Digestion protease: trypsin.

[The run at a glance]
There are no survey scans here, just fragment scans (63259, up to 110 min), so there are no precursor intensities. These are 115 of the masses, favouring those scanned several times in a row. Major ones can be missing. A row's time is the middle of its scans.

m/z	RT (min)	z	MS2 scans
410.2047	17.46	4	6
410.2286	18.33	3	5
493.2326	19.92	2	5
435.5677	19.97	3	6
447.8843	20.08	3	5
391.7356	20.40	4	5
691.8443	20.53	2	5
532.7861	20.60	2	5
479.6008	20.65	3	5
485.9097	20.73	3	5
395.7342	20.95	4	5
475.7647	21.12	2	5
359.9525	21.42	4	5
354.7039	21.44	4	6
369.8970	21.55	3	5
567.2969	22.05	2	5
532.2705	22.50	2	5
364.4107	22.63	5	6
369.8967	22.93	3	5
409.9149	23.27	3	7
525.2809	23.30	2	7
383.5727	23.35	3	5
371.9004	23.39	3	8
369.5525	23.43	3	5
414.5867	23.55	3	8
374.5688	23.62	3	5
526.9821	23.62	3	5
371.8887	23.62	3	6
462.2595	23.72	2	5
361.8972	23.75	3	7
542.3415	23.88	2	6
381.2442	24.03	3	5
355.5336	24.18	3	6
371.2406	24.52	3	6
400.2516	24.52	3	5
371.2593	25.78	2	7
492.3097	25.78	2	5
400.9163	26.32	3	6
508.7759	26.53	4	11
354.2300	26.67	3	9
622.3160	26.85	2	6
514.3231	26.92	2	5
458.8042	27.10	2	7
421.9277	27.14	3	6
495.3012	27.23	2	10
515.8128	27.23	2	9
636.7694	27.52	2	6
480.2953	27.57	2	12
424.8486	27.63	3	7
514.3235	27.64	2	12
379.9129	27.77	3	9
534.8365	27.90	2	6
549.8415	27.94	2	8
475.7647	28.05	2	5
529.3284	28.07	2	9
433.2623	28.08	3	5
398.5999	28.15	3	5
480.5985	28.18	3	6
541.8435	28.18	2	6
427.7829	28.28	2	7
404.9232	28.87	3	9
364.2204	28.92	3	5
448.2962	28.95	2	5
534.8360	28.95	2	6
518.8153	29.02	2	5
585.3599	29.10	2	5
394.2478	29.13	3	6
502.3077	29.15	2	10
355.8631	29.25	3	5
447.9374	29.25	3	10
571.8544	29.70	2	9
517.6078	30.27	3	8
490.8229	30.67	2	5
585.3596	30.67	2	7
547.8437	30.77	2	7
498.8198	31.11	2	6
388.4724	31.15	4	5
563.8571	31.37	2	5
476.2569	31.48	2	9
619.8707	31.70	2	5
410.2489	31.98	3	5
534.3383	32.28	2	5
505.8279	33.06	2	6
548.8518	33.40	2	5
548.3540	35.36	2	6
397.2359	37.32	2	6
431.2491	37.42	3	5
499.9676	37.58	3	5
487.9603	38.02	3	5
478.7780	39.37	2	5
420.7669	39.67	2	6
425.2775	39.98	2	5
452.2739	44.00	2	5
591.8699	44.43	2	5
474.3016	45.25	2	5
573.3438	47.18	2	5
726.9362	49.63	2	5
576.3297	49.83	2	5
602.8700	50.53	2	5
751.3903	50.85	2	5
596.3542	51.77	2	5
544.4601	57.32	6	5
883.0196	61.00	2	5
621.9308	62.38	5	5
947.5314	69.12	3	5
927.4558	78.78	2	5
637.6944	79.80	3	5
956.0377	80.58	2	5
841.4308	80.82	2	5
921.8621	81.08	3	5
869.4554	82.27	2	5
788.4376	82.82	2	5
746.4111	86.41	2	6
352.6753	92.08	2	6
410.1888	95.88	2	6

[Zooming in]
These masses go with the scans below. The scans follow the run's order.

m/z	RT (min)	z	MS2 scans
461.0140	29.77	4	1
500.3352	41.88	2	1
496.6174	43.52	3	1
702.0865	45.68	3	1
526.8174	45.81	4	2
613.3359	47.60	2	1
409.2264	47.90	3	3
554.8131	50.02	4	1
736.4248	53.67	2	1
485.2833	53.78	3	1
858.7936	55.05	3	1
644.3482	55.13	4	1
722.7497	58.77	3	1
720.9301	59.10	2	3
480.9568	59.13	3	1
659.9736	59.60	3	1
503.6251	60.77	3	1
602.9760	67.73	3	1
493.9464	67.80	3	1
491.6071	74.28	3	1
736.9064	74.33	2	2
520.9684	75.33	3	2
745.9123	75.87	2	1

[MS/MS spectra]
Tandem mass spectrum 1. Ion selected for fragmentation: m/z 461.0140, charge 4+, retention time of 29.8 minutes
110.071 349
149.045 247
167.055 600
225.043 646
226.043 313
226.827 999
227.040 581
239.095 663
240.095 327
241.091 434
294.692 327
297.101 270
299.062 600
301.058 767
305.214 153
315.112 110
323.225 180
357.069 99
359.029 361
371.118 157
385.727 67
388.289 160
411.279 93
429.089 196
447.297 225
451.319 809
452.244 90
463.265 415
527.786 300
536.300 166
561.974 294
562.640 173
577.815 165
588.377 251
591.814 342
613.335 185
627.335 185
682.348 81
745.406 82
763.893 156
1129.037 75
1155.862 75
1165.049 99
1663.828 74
Identified fragments:
110.07 immonium H
294.69 y2++
305.21 tag ion
385.73 y4-NH3++
451.32 y1
527.79 b6++
588.38 y2
591.81 b7++
627.34 b8++
Best hit: (tmtpro)-MDTRFVQAHK(tmtpro)
How sure: 0.90

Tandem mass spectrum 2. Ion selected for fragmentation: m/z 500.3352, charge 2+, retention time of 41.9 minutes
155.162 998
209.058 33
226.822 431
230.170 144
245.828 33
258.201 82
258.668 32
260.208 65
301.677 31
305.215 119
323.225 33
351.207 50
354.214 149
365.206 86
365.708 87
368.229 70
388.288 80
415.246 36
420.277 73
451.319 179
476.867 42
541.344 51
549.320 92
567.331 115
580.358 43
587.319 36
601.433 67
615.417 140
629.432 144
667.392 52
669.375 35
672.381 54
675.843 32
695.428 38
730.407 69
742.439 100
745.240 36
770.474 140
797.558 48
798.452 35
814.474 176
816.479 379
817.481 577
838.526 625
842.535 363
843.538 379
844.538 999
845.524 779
Identified fragments: no assignments
Best hit: unknown

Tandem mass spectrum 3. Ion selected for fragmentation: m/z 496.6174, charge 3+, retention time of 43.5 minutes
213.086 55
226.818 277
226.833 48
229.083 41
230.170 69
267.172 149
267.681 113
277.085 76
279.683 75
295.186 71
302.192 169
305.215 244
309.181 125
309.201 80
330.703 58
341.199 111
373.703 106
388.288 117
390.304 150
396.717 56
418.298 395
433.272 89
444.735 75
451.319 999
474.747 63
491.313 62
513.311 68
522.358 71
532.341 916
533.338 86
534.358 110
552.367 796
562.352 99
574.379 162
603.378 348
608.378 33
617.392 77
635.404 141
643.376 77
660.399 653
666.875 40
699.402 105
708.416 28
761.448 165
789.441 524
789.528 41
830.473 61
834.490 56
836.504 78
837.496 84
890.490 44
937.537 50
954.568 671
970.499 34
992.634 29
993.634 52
Identified fragments:
267.68 y2-H2O++
277.09 int. EM(ox)
305.22 tag ion
341.20 y3-H2O++
390.30 a1
418.30 b1
451.32 y1
532.34 b2
534.36 y2-H2O
552.37 y2
603.38 b3
635.40 y3-CH4SO
643.38 b4-NH3
660.40 b4
699.40 y3
761.45 a5
789.44 b5
Best hit: (tmtpro)-INAGEM(ox)TK(tmtpro)
How sure: 0.99

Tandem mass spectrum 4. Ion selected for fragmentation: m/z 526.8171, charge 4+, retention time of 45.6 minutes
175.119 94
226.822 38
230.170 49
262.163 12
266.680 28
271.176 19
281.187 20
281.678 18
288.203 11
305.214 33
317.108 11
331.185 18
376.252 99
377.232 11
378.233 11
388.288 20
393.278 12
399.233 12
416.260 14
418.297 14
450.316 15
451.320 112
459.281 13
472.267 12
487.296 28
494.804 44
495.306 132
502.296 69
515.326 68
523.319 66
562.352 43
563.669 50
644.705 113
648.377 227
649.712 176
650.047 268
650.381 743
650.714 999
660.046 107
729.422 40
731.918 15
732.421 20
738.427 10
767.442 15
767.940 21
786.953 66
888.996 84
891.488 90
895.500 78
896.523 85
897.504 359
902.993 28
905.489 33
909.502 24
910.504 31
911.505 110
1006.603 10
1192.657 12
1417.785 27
Identified fragments:
175.12 y1
266.68 b2++
271.18 y2-NH3
288.20 y2
305.21 tag ion
376.25 b1
399.23 y3-NH3
416.26 y3
459.28 b7+++
472.27 b6++
487.30 y4
502.30 b8+++
515.33 b2-NH3
563.67 b10+++
729.42 y6
738.43 y10++
786.95 y11++
Best hit: (tmtpro)-ARPQGEK(tmtpro)ELAQLR
How sure: 0.90

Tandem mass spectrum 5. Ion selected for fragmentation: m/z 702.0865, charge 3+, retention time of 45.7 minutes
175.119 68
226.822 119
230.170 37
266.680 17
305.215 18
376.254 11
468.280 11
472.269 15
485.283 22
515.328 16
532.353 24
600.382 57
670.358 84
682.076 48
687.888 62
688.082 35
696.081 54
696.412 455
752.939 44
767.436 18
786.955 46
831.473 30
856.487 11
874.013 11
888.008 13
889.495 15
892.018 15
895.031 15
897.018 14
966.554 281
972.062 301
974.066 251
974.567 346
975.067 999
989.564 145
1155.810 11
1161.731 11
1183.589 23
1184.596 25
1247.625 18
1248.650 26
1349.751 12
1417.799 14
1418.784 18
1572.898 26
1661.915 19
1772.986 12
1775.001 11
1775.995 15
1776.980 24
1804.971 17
The same neutral mass as scan 4, in a different charge state and at about the same time. Recurring here: scan 4's b1, b2++, b6++, y1 and y11++.
Identified fragments:
175.12 y1
266.68 b2++
305.22 tag ion
376.25 b1
472.27 b6++
515.33 b2-NH3
532.35 b2
600.38 y5
696.08 p-H2O+++
696.41 p-NH3+++
752.94 b8++
786.96 y11++
856.49 y12-NH3++
1161.73 y7
1572.90 y11
Best hit: (tmtpro)-ARPQGEK(tmtpro)ELAQLR
How sure: 0.90

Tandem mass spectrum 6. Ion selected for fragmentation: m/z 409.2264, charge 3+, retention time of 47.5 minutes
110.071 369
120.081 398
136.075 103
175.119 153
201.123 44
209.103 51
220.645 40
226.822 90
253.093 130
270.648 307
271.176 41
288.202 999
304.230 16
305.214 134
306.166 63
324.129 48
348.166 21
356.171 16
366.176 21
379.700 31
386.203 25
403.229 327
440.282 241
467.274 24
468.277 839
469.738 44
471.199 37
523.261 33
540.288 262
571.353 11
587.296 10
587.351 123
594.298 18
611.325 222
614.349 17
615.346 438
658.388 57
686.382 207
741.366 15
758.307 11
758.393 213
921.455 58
Identified fragments:
110.07 immonium H
120.08 immonium F
136.08 immonium Y
175.12 y1
209.10 int. AH
253.09 int. HD
270.65 y4++
271.18 y2-NH3
288.20 y2
305.21 tag ion
306.17 y5++
324.13 int. AHD
356.17 int. FAH
366.18 int. HDI
379.70 y6++
386.20 y3-NH3
403.23 y3
440.28 a1
468.28 b1
469.74 b5++
471.20 int. FAHD
523.26 y4-NH3
540.29 y4
587.35 a2
594.30 y5-NH3
611.33 y5
615.35 b2
658.39 a3
686.38 b3
741.37 y6-NH3
758.39 y6
Best hit: (tmtpro)-YFAHDIR
How sure: 0.99

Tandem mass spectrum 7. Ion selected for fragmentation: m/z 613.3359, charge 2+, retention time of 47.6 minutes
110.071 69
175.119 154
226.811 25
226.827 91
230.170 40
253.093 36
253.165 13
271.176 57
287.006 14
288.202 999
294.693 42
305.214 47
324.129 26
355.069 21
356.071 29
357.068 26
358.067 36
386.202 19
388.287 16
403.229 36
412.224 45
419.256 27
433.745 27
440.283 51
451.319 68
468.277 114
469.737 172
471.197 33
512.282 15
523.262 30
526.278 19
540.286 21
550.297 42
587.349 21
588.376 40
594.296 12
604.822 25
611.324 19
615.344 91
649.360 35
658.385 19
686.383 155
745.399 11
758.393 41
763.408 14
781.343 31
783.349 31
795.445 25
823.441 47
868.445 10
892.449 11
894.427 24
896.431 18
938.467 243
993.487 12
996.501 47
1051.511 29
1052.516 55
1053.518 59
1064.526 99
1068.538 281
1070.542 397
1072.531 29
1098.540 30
The same neutral mass as scan 6, at another charge and at about the same time. The peaks in common include that scan's b3, b5++, y1, y2, y3, y4, y5 and y6.
Identified fragments:
110.07 immonium H
175.12 y1
253.09 int. HD
271.18 y2-NH3
288.20 y2
305.21 tag ion
324.13 int. AHD
386.20 y3-NH3
403.23 y3
412.22 b4++
440.28 a1
468.28 b1
469.74 b5++
471.20 int. FAHD
523.26 y4-NH3
526.28 b6++
540.29 y4
587.35 a2
594.30 y5-NH3
604.82 p-NH3++
611.32 y5
615.34 b2
658.39 a3
686.38 b3
758.39 y6
795.45 a4
823.44 b4
938.47 b5
Best hit: (tmtpro)-YFAHDIR
How sure: 0.99

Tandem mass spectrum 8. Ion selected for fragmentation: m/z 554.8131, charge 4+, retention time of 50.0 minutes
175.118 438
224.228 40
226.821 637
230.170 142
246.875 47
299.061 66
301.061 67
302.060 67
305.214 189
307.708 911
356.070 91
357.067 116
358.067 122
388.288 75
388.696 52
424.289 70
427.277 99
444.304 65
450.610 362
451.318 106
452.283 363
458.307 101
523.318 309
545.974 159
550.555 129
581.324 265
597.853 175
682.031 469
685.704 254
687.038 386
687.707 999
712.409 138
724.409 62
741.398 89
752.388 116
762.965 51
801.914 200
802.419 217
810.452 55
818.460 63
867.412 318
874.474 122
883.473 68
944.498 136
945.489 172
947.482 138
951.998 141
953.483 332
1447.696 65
Identified fragments:
175.12 y1
305.21 tag ion
307.71 y5++
424.29 a1
427.28 y3-NH3
444.30 y3
450.61 y9+++
452.28 b1
545.97 y12+++
550.56 p-NH3++++
581.32 b2
712.41 y6-NH3
724.41 y10-NH3++
752.39 b4
801.91 b9++
802.42 b9++ M+1
818.46 y12++
867.41 b5
Best hit: (tmtpro)-FEGNDTSK(tmtpro)DAVLRR
How sure: 0.99

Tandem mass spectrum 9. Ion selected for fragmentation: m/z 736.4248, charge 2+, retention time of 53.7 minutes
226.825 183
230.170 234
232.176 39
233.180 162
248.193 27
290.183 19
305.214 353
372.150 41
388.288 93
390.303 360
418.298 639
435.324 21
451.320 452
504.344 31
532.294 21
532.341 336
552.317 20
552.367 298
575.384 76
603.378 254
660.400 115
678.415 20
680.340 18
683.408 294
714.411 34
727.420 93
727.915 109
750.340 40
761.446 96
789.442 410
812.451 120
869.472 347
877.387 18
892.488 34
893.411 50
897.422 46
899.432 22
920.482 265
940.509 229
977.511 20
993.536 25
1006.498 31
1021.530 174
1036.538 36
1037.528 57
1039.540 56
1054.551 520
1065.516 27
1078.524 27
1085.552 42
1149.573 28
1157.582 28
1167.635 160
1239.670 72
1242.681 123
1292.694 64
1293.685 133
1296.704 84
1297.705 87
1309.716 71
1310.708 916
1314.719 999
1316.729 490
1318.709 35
Against scan 3, the neutral mass is about 16.00 Da lighter. Recurring here: scan 3's b1, b2, b3, b4, b5, y1 and y2. Moved by the same mass: scan 3's y3 to 683.41.
Identified fragments:
305.21 tag ion
372.15 int. NAGE
390.30 a1
418.30 b1
451.32 y1
504.34 a2
532.34 b2
552.37 y2
575.38 a3
603.38 b3
660.40 b4
683.41 y3
727.42 p-H2O++
727.92 p-NH3++
761.45 a5
789.44 b5
812.45 y4
869.47 y5
892.49 a6
920.48 b6
940.51 y6
993.54 a7
1021.53 b7
1036.54 y7-H2O
1037.53 y7-NH3
1054.55 y7
Best hit: (tmtpro)-INAGEMTK(tmtpro)
How sure: 0.99

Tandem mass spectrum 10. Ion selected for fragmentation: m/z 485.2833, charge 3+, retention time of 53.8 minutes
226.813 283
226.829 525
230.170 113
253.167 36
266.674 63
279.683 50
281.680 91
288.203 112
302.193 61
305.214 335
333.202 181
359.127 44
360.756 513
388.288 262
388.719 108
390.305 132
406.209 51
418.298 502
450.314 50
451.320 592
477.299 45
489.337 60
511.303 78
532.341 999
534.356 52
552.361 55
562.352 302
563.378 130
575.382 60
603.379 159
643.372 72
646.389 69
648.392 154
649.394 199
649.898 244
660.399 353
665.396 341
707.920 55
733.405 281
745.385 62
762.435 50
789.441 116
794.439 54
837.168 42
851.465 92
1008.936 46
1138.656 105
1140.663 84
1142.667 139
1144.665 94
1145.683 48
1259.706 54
Compared with scan 9, this peptide measures about 18.01 Da lighter. Shared peaks include that scan's b1, b2, b3, b4, b5 and y1. Moved by the same mass: that scan's y2 to 534.36, y3 to 665.40, y4 to 794.44, y5 to 851.47.
Identified fragments:
305.21 tag ion
333.20 y3++
388.72 y4-H2O++
390.31 a1
418.30 b1
451.32 y1
532.34 b2
534.36 y2
575.38 a3
603.38 b3
643.37 b4-NH3
660.40 b4
665.40 y3
789.44 b5
794.44 y4
851.47 y5
Best hit: (tmtpro)-INAGEMT(-h2o)K(tmtpro)
How sure: 0.85

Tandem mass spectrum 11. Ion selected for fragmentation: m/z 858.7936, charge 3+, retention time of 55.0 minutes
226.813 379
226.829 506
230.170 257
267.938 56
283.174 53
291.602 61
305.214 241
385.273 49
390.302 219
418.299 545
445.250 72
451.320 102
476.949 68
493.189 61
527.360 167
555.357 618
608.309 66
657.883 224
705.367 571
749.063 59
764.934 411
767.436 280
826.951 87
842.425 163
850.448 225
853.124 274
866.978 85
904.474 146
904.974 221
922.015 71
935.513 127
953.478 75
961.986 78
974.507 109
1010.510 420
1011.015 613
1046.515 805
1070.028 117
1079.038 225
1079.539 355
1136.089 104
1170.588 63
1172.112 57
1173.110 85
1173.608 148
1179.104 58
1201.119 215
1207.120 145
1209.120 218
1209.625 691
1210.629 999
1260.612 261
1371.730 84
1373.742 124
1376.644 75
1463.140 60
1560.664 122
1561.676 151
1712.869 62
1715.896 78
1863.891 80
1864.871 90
Identified fragments:
305.21 tag ion
390.30 a1
418.30 b1
445.25 y4
527.36 a2
555.36 b2
608.31 y5
657.88 b6++
705.37 y6
764.93 b8++
767.44 b4
842.43 y7
853.12 p-NH3+++
866.98 b10++
904.47 y13++
904.97 y13++ M+1
935.51 b11++
953.48 y14-NH3++
961.99 y14++
974.51 int. PDK(tmtpro)DVD
1010.51 y15++
1011.02 y15++ M+1
1046.52 y9
1070.03 y16-H2O++
1079.04 y16++
1079.54 y16++ M+1
1172.11 b15++
1260.61 y11
Best hit: (tmtpro)-IHPDK(tmtpro)DVDGFHPYNVGR
How sure: 0.99

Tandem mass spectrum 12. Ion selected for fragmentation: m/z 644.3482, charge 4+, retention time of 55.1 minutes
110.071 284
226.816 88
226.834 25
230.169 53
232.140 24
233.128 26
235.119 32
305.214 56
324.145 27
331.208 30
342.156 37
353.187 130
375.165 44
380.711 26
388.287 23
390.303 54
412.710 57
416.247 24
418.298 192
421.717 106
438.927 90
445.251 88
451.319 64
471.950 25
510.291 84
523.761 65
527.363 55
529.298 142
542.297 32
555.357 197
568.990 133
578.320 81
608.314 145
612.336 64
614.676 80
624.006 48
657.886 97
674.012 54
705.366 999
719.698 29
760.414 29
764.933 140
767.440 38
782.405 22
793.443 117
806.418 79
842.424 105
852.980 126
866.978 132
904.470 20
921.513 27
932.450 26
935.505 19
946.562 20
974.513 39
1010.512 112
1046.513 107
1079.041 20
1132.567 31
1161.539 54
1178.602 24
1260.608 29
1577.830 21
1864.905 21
The same neutral mass as scan 11, at another charge and at about the same time. Recurring here: scan 11's y5, y6, y7, y9, y11, y13++, y15++ and y16++.
Identified fragments:
110.07 immonium H
232.14 y2
235.12 int. HP
305.21 tag ion
331.21 y3
342.16 int. GFH
353.19 y6++
375.17 int. PYN
390.30 a1
418.30 b1
421.72 y7++
438.93 b6+++
445.25 y4
471.95 b7+++
510.29 b8+++
523.76 y9++
527.36 a2
529.30 b9+++
555.36 b2
578.32 b10+++
608.31 y5
624.01 b11+++
657.89 b6++
674.01 y15+++
705.37 y6
719.70 y16+++
760.41 int. PDK(tmtpro)D
764.93 b8++
767.44 b4
793.44 b9++
842.42 y7
866.98 b10++
904.47 y13++
935.51 b11++
974.51 int. PDK(tmtpro)DVD
1010.51 y15++
1046.51 y9
1079.04 y16++
1161.54 y10
1260.61 y11
Best hit: (tmtpro)-IHPDK(tmtpro)DVDGFHPYNVGR
How sure: 0.99

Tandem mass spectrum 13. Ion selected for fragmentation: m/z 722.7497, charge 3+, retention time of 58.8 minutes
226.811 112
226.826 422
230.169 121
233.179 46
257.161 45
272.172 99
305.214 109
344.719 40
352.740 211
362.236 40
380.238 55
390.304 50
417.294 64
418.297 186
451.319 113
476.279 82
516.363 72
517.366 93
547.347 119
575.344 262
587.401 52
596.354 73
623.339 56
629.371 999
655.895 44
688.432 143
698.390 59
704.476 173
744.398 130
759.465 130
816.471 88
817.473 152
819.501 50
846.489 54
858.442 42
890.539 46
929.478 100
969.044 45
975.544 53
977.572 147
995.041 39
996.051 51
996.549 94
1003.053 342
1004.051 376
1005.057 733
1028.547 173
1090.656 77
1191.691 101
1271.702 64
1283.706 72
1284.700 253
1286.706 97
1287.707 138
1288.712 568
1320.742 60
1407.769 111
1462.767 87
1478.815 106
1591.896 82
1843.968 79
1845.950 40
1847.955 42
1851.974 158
Identified fragments:
272.17 y2
305.21 tag ion
352.74 y3++
362.24 b1
476.28 b2
547.35 a3
575.34 b3
596.35 y8++
688.43 b4
704.48 y3
759.47 b5
819.50 y4
846.49 b6
890.54 y5
975.54 b7
977.57 y6
1090.66 y7
1191.69 y8
1320.74 y9
1407.77 y10
1462.77 b12
1478.82 y11
1591.90 y12
Best hit: (tmtpro)-GNVLASETLSADK(tmtpro)PR
How sure: 0.99

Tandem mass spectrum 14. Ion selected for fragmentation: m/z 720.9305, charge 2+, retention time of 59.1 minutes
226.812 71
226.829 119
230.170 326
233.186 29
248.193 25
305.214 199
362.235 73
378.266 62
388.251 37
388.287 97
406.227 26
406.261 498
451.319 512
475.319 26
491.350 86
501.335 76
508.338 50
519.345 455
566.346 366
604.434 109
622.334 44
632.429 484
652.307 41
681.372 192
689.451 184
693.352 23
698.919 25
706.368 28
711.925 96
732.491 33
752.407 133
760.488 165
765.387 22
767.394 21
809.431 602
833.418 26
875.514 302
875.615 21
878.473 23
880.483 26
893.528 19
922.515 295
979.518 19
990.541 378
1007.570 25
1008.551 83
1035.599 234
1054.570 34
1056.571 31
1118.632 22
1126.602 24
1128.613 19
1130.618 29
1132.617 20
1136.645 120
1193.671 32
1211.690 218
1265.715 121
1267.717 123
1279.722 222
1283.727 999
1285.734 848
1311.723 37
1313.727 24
Identified fragments:
305.21 tag ion
378.27 a1
406.26 b1
451.32 y1
491.35 a2
501.34 b2-H2O
519.35 b2
566.35 y2
604.43 a3
632.43 b3
681.37 y3
689.45 b4
711.93 p-H2O++
732.49 a5
752.41 y4
760.49 b5
809.43 y5
875.51 b6
922.52 y6
990.54 b7
1035.60 y7
Best hit: (tmtpro)-TLLGADDK(tmtpro)
How sure: 0.99

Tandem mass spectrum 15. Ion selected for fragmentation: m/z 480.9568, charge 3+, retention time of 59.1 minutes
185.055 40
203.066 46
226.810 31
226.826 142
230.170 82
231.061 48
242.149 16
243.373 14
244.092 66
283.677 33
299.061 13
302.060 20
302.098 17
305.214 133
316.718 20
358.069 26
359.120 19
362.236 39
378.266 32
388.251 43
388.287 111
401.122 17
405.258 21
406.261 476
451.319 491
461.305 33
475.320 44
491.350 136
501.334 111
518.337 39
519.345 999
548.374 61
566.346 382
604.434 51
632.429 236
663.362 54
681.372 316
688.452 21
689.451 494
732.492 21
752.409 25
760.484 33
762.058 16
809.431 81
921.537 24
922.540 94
The same neutral mass as scan 14, in a different charge state and at about the same time. Recurring here: that scan's b3, b4, b5, y1, y2, y3, y4 and y5.
Identified fragments:
203.07 int. DD-CO
231.06 int. DD
242.15 int. LGA
244.09 int. GAD
283.68 y2++
302.10 int. ADD
305.21 tag ion
359.12 int. GADD
378.27 a1
406.26 b1
451.32 y1
491.35 a2
501.33 b2-H2O
519.35 b2
566.35 y2
604.43 a3
632.43 b3
663.36 y3-H2O
681.37 y3
689.45 b4
732.49 a5
752.41 y4
760.48 b5
809.43 y5
Best hit: (tmtpro)-TLLGADDK(tmtpro)
How sure: 0.99

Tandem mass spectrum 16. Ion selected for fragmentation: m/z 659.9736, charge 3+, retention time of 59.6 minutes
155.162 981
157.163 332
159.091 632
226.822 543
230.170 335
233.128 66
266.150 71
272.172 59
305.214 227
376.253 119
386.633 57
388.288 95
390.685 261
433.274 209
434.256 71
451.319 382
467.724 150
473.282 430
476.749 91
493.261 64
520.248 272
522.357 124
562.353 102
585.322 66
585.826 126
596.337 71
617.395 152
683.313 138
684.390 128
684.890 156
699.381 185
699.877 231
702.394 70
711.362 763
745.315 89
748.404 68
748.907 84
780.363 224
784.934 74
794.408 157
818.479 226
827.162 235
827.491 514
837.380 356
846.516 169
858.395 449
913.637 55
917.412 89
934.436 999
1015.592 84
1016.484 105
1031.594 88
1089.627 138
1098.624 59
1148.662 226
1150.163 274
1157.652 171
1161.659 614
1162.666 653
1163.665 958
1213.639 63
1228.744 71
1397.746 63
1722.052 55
Identified fragments:
159.09 immonium W
305.21 tag ion
376.25 b1
390.69 y8++
433.27 b2
467.72 y10++
520.25 y6
596.34 b3
683.31 y7
711.36 b4
780.36 y8
837.38 y9
858.40 b5
917.41 y10-NH3
934.44 y10
Best hit: (tmtpro)-AGYDM(ox)WPGPYGSGGSR
How sure: 0.99

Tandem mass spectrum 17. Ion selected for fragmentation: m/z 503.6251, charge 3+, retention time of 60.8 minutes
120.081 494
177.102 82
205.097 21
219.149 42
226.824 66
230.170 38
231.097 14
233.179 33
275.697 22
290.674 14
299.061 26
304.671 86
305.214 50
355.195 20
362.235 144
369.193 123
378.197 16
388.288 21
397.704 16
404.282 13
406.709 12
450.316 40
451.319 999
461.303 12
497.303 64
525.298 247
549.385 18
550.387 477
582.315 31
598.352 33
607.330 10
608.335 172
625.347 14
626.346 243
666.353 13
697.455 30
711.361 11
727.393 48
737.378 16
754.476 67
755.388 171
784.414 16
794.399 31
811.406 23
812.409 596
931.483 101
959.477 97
Identified fragments:
120.08 immonium F
177.10 int. GF-CO
205.10 int. GF
231.10 int. TE
275.70 y2++
305.21 tag ion
362.24 b1
451.32 y1
497.30 a2
525.30 b2
550.39 y2
598.35 a3
608.34 b3-H2O
626.35 b3
697.46 y3
727.39 a4
737.38 b4-H2O
754.48 y4
755.39 b4
784.41 a5
794.40 b5-H2O
812.41 b5
931.48 a6
959.48 b6
Best hit: (tmtpro)-GYTEGFVK(tmtpro)
How sure: 0.99

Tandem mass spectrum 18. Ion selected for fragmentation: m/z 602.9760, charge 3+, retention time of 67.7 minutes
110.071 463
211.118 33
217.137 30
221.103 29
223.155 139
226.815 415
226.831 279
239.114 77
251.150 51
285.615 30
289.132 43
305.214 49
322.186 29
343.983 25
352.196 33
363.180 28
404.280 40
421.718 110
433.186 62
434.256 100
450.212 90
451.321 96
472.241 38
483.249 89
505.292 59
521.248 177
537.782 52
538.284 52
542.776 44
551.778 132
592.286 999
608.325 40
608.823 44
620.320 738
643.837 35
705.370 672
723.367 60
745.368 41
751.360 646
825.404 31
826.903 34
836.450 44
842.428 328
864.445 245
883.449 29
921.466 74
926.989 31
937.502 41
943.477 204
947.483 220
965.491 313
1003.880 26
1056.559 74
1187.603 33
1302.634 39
Identified fragments:
110.07 immonium H
211.12 int. TH-CO
221.10 int. TH-H2O
223.16 int. HI-CO
239.11 int. TH
251.15 int. HI
289.13 y2-NH3
305.21 tag ion
322.19 int. HIA
352.20 int. LTH
363.18 y3
421.72 y8++
433.19 y4-NH3
434.26 b1
450.21 y4
472.24 y9++
505.29 b2
521.25 y5
542.78 b7-H2O++
551.78 b7++
592.29 y6
608.33 b8++
608.82 b8++ M+1
620.32 b3
643.84 b9++
705.37 y7
723.37 a4
751.36 b4
825.40 y8-NH3
836.45 a5
842.43 y8
864.45 b5
937.50 a6
943.48 y9
947.48 b6-H2O
965.49 b6
1056.56 y10
1187.60 y11
1302.63 y12
Best hit: (tmtpro)-EADMLTHIAASGMR
How sure: 0.99

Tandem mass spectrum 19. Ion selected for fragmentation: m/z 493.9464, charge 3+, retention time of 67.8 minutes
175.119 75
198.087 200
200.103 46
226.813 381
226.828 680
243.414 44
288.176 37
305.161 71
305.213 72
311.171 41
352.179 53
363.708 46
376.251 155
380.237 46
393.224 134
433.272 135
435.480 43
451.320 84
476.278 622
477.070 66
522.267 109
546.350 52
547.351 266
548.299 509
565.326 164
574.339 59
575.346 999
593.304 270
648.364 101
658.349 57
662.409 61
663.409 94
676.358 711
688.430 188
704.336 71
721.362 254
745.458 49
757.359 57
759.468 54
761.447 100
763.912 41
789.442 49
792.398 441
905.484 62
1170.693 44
Identified fragments:
175.12 y1
200.10 int. AQ
305.16 y2-NH3
305.21 tag ion
352.18 y6-H2O++
393.22 y3
476.28 b2
522.27 y4
547.35 a3
575.35 b3
593.30 y5
688.43 b4
704.34 y6-NH3
721.36 y6
759.47 b5
792.40 y7
905.48 y8
Best hit: (tmtpro)-GNVLAQAEAFR
How sure: 0.99

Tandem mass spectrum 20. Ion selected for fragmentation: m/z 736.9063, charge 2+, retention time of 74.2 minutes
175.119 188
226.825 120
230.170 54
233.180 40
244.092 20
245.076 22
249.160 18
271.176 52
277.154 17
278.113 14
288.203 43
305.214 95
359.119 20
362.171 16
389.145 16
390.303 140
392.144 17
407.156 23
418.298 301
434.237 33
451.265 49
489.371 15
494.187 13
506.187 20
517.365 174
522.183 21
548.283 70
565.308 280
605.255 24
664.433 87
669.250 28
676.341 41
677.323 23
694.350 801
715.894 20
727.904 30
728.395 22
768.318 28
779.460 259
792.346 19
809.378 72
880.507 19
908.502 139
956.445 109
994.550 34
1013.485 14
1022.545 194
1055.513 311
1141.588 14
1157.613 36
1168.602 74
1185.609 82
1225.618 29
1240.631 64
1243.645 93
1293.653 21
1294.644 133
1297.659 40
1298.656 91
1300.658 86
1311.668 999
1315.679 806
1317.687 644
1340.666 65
Identified fragments:
175.12 y1
244.09 int. EN
245.08 int. DE
249.16 int. YI-CO
271.18 y2-NH3
277.15 int. YI
278.11 int. NY
288.20 y2
305.21 tag ion
359.12 int. DEN
362.17 int. VFD
389.15 int. ENY-H2O
390.30 a1
392.14 int. FDE
407.16 int. ENY
418.30 b1
434.24 y3-NH3
451.27 y3
489.37 a2
506.19 int. FDEN
517.37 b2
522.18 int. DENY
548.28 y4-NH3
565.31 y4
664.43 b3
676.34 y5-H2O
677.32 y5-NH3
694.35 y5
727.90 p-H2O++
728.40 p-NH3++
779.46 b4
792.35 y6-NH3
809.38 y6
880.51 a5
908.50 b5
956.45 y7
994.55 a6
1022.55 b6
1055.51 y8
1157.61 a7
1185.61 b7
Best hit: (tmtpro)-IVFDENYIR
How sure: 0.99

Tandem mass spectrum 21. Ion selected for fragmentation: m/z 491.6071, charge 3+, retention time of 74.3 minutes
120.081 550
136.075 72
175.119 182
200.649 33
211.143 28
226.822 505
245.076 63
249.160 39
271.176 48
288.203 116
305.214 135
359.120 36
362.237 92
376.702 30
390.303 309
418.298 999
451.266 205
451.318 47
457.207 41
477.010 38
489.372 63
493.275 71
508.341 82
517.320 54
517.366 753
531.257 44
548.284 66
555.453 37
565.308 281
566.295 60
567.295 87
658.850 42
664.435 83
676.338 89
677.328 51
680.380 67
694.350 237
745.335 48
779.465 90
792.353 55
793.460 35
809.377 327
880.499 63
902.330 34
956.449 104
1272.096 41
The same neutral mass as scan 20, at another charge and at about the same time. Shared peaks include that scan's b4, y1, y2, y3, y4, y5, y6 and y7.
Identified fragments:
120.08 immonium F
136.08 immonium Y
175.12 y1
245.08 int. DE
271.18 y2-NH3
288.20 y2
305.21 tag ion
359.12 int. DEN
390.30 a1
418.30 b1
451.27 y3
489.37 a2
517.37 b2
548.28 y4-NH3
565.31 y4
664.44 b3
676.34 y5-H2O
677.33 y5-NH3
694.35 y5
779.47 b4
792.35 y6-NH3
809.38 y6
956.45 y7
Best hit: (tmtpro)-IVFDENYIR
How sure: 0.99

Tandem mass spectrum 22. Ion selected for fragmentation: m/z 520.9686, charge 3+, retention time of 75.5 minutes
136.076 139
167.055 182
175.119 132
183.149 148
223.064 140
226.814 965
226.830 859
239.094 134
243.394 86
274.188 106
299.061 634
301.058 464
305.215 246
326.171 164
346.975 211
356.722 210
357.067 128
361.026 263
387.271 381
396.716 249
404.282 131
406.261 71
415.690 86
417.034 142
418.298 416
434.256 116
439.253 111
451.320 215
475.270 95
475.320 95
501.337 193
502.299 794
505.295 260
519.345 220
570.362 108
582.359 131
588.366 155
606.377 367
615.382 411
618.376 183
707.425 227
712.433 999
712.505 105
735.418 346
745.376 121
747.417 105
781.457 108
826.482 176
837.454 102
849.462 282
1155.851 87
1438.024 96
Identified fragments:
175.12 y1
274.19 y2
305.22 tag ion
326.17 int. PID
356.72 y6++
387.27 y3
418.30 b1
439.25 int. PIDL
501.34 b2-H2O
502.30 y4
519.35 b2
588.37 b3-H2O
606.38 b3
615.38 y5
707.43 a4
712.43 y6
735.42 b4
826.48 y7
849.46 b5
Best hit: (tmtpro)-LTSENPIDLVR
How sure: 0.99

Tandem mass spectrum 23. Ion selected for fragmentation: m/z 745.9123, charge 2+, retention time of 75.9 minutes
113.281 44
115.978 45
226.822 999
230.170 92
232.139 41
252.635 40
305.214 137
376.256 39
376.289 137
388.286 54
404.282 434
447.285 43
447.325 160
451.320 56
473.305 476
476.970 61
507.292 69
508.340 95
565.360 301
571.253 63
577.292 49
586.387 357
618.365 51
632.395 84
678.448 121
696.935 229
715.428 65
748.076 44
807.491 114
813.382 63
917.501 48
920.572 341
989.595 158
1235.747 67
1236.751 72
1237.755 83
Identified fragments:
305.21 tag ion
451.32 y1
565.36 y2
678.45 y3
807.49 y4
813.38 b4
Best hit: (tmtpro)-M(ox)MTEINK(tmtpro)
How sure: 0.55
Close rivals: (tmtpro)-MM(ox)TEINK(tmtpro), 0.20

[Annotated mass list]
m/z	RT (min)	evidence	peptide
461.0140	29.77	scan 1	(tmtpro)-MDTRFVQAHK(tmtpro)
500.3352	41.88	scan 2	no label
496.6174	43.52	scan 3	(tmtpro)-INAGEM(ox)TK(tmtpro)
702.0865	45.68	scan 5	(tmtpro)-ARPQGEK(tmtpro)ELAQLR
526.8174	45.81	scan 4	(tmtpro)-ARPQGEK(tmtpro)ELAQLR
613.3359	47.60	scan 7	(tmtpro)-YFAHDIR
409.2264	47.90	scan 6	(tmtpro)-YFAHDIR
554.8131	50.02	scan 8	(tmtpro)-FEGNDTSK(tmtpro)DAVLRR
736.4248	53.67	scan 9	(tmtpro)-INAGEMTK(tmtpro)
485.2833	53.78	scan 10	(tmtpro)-INAGEMT(-h2o)K(tmtpro)
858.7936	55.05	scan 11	(tmtpro)-IHPDK(tmtpro)DVDGFHPYNVGR
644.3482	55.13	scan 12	(tmtpro)-IHPDK(tmtpro)DVDGFHPYNVGR
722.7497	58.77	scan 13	(tmtpro)-GNVLASETLSADK(tmtpro)PR
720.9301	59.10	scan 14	(tmtpro)-TLLGADDK(tmtpro)
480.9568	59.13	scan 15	(tmtpro)-TLLGADDK(tmtpro)
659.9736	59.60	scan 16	(tmtpro)-AGYDM(ox)WPGPYGSGGSR
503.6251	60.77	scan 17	(tmtpro)-GYTEGFVK(tmtpro)
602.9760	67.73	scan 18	(tmtpro)-EADMLTHIAASGMR
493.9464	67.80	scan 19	(tmtpro)-GNVLAQAEAFR
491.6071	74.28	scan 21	(tmtpro)-IVFDENYIR
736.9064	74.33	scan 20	(tmtpro)-IVFDENYIR
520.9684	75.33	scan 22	(tmtpro)-LTSENPIDLVR
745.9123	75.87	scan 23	(tmtpro)-M(ox)MTEINK(tmtpro) (uncertain)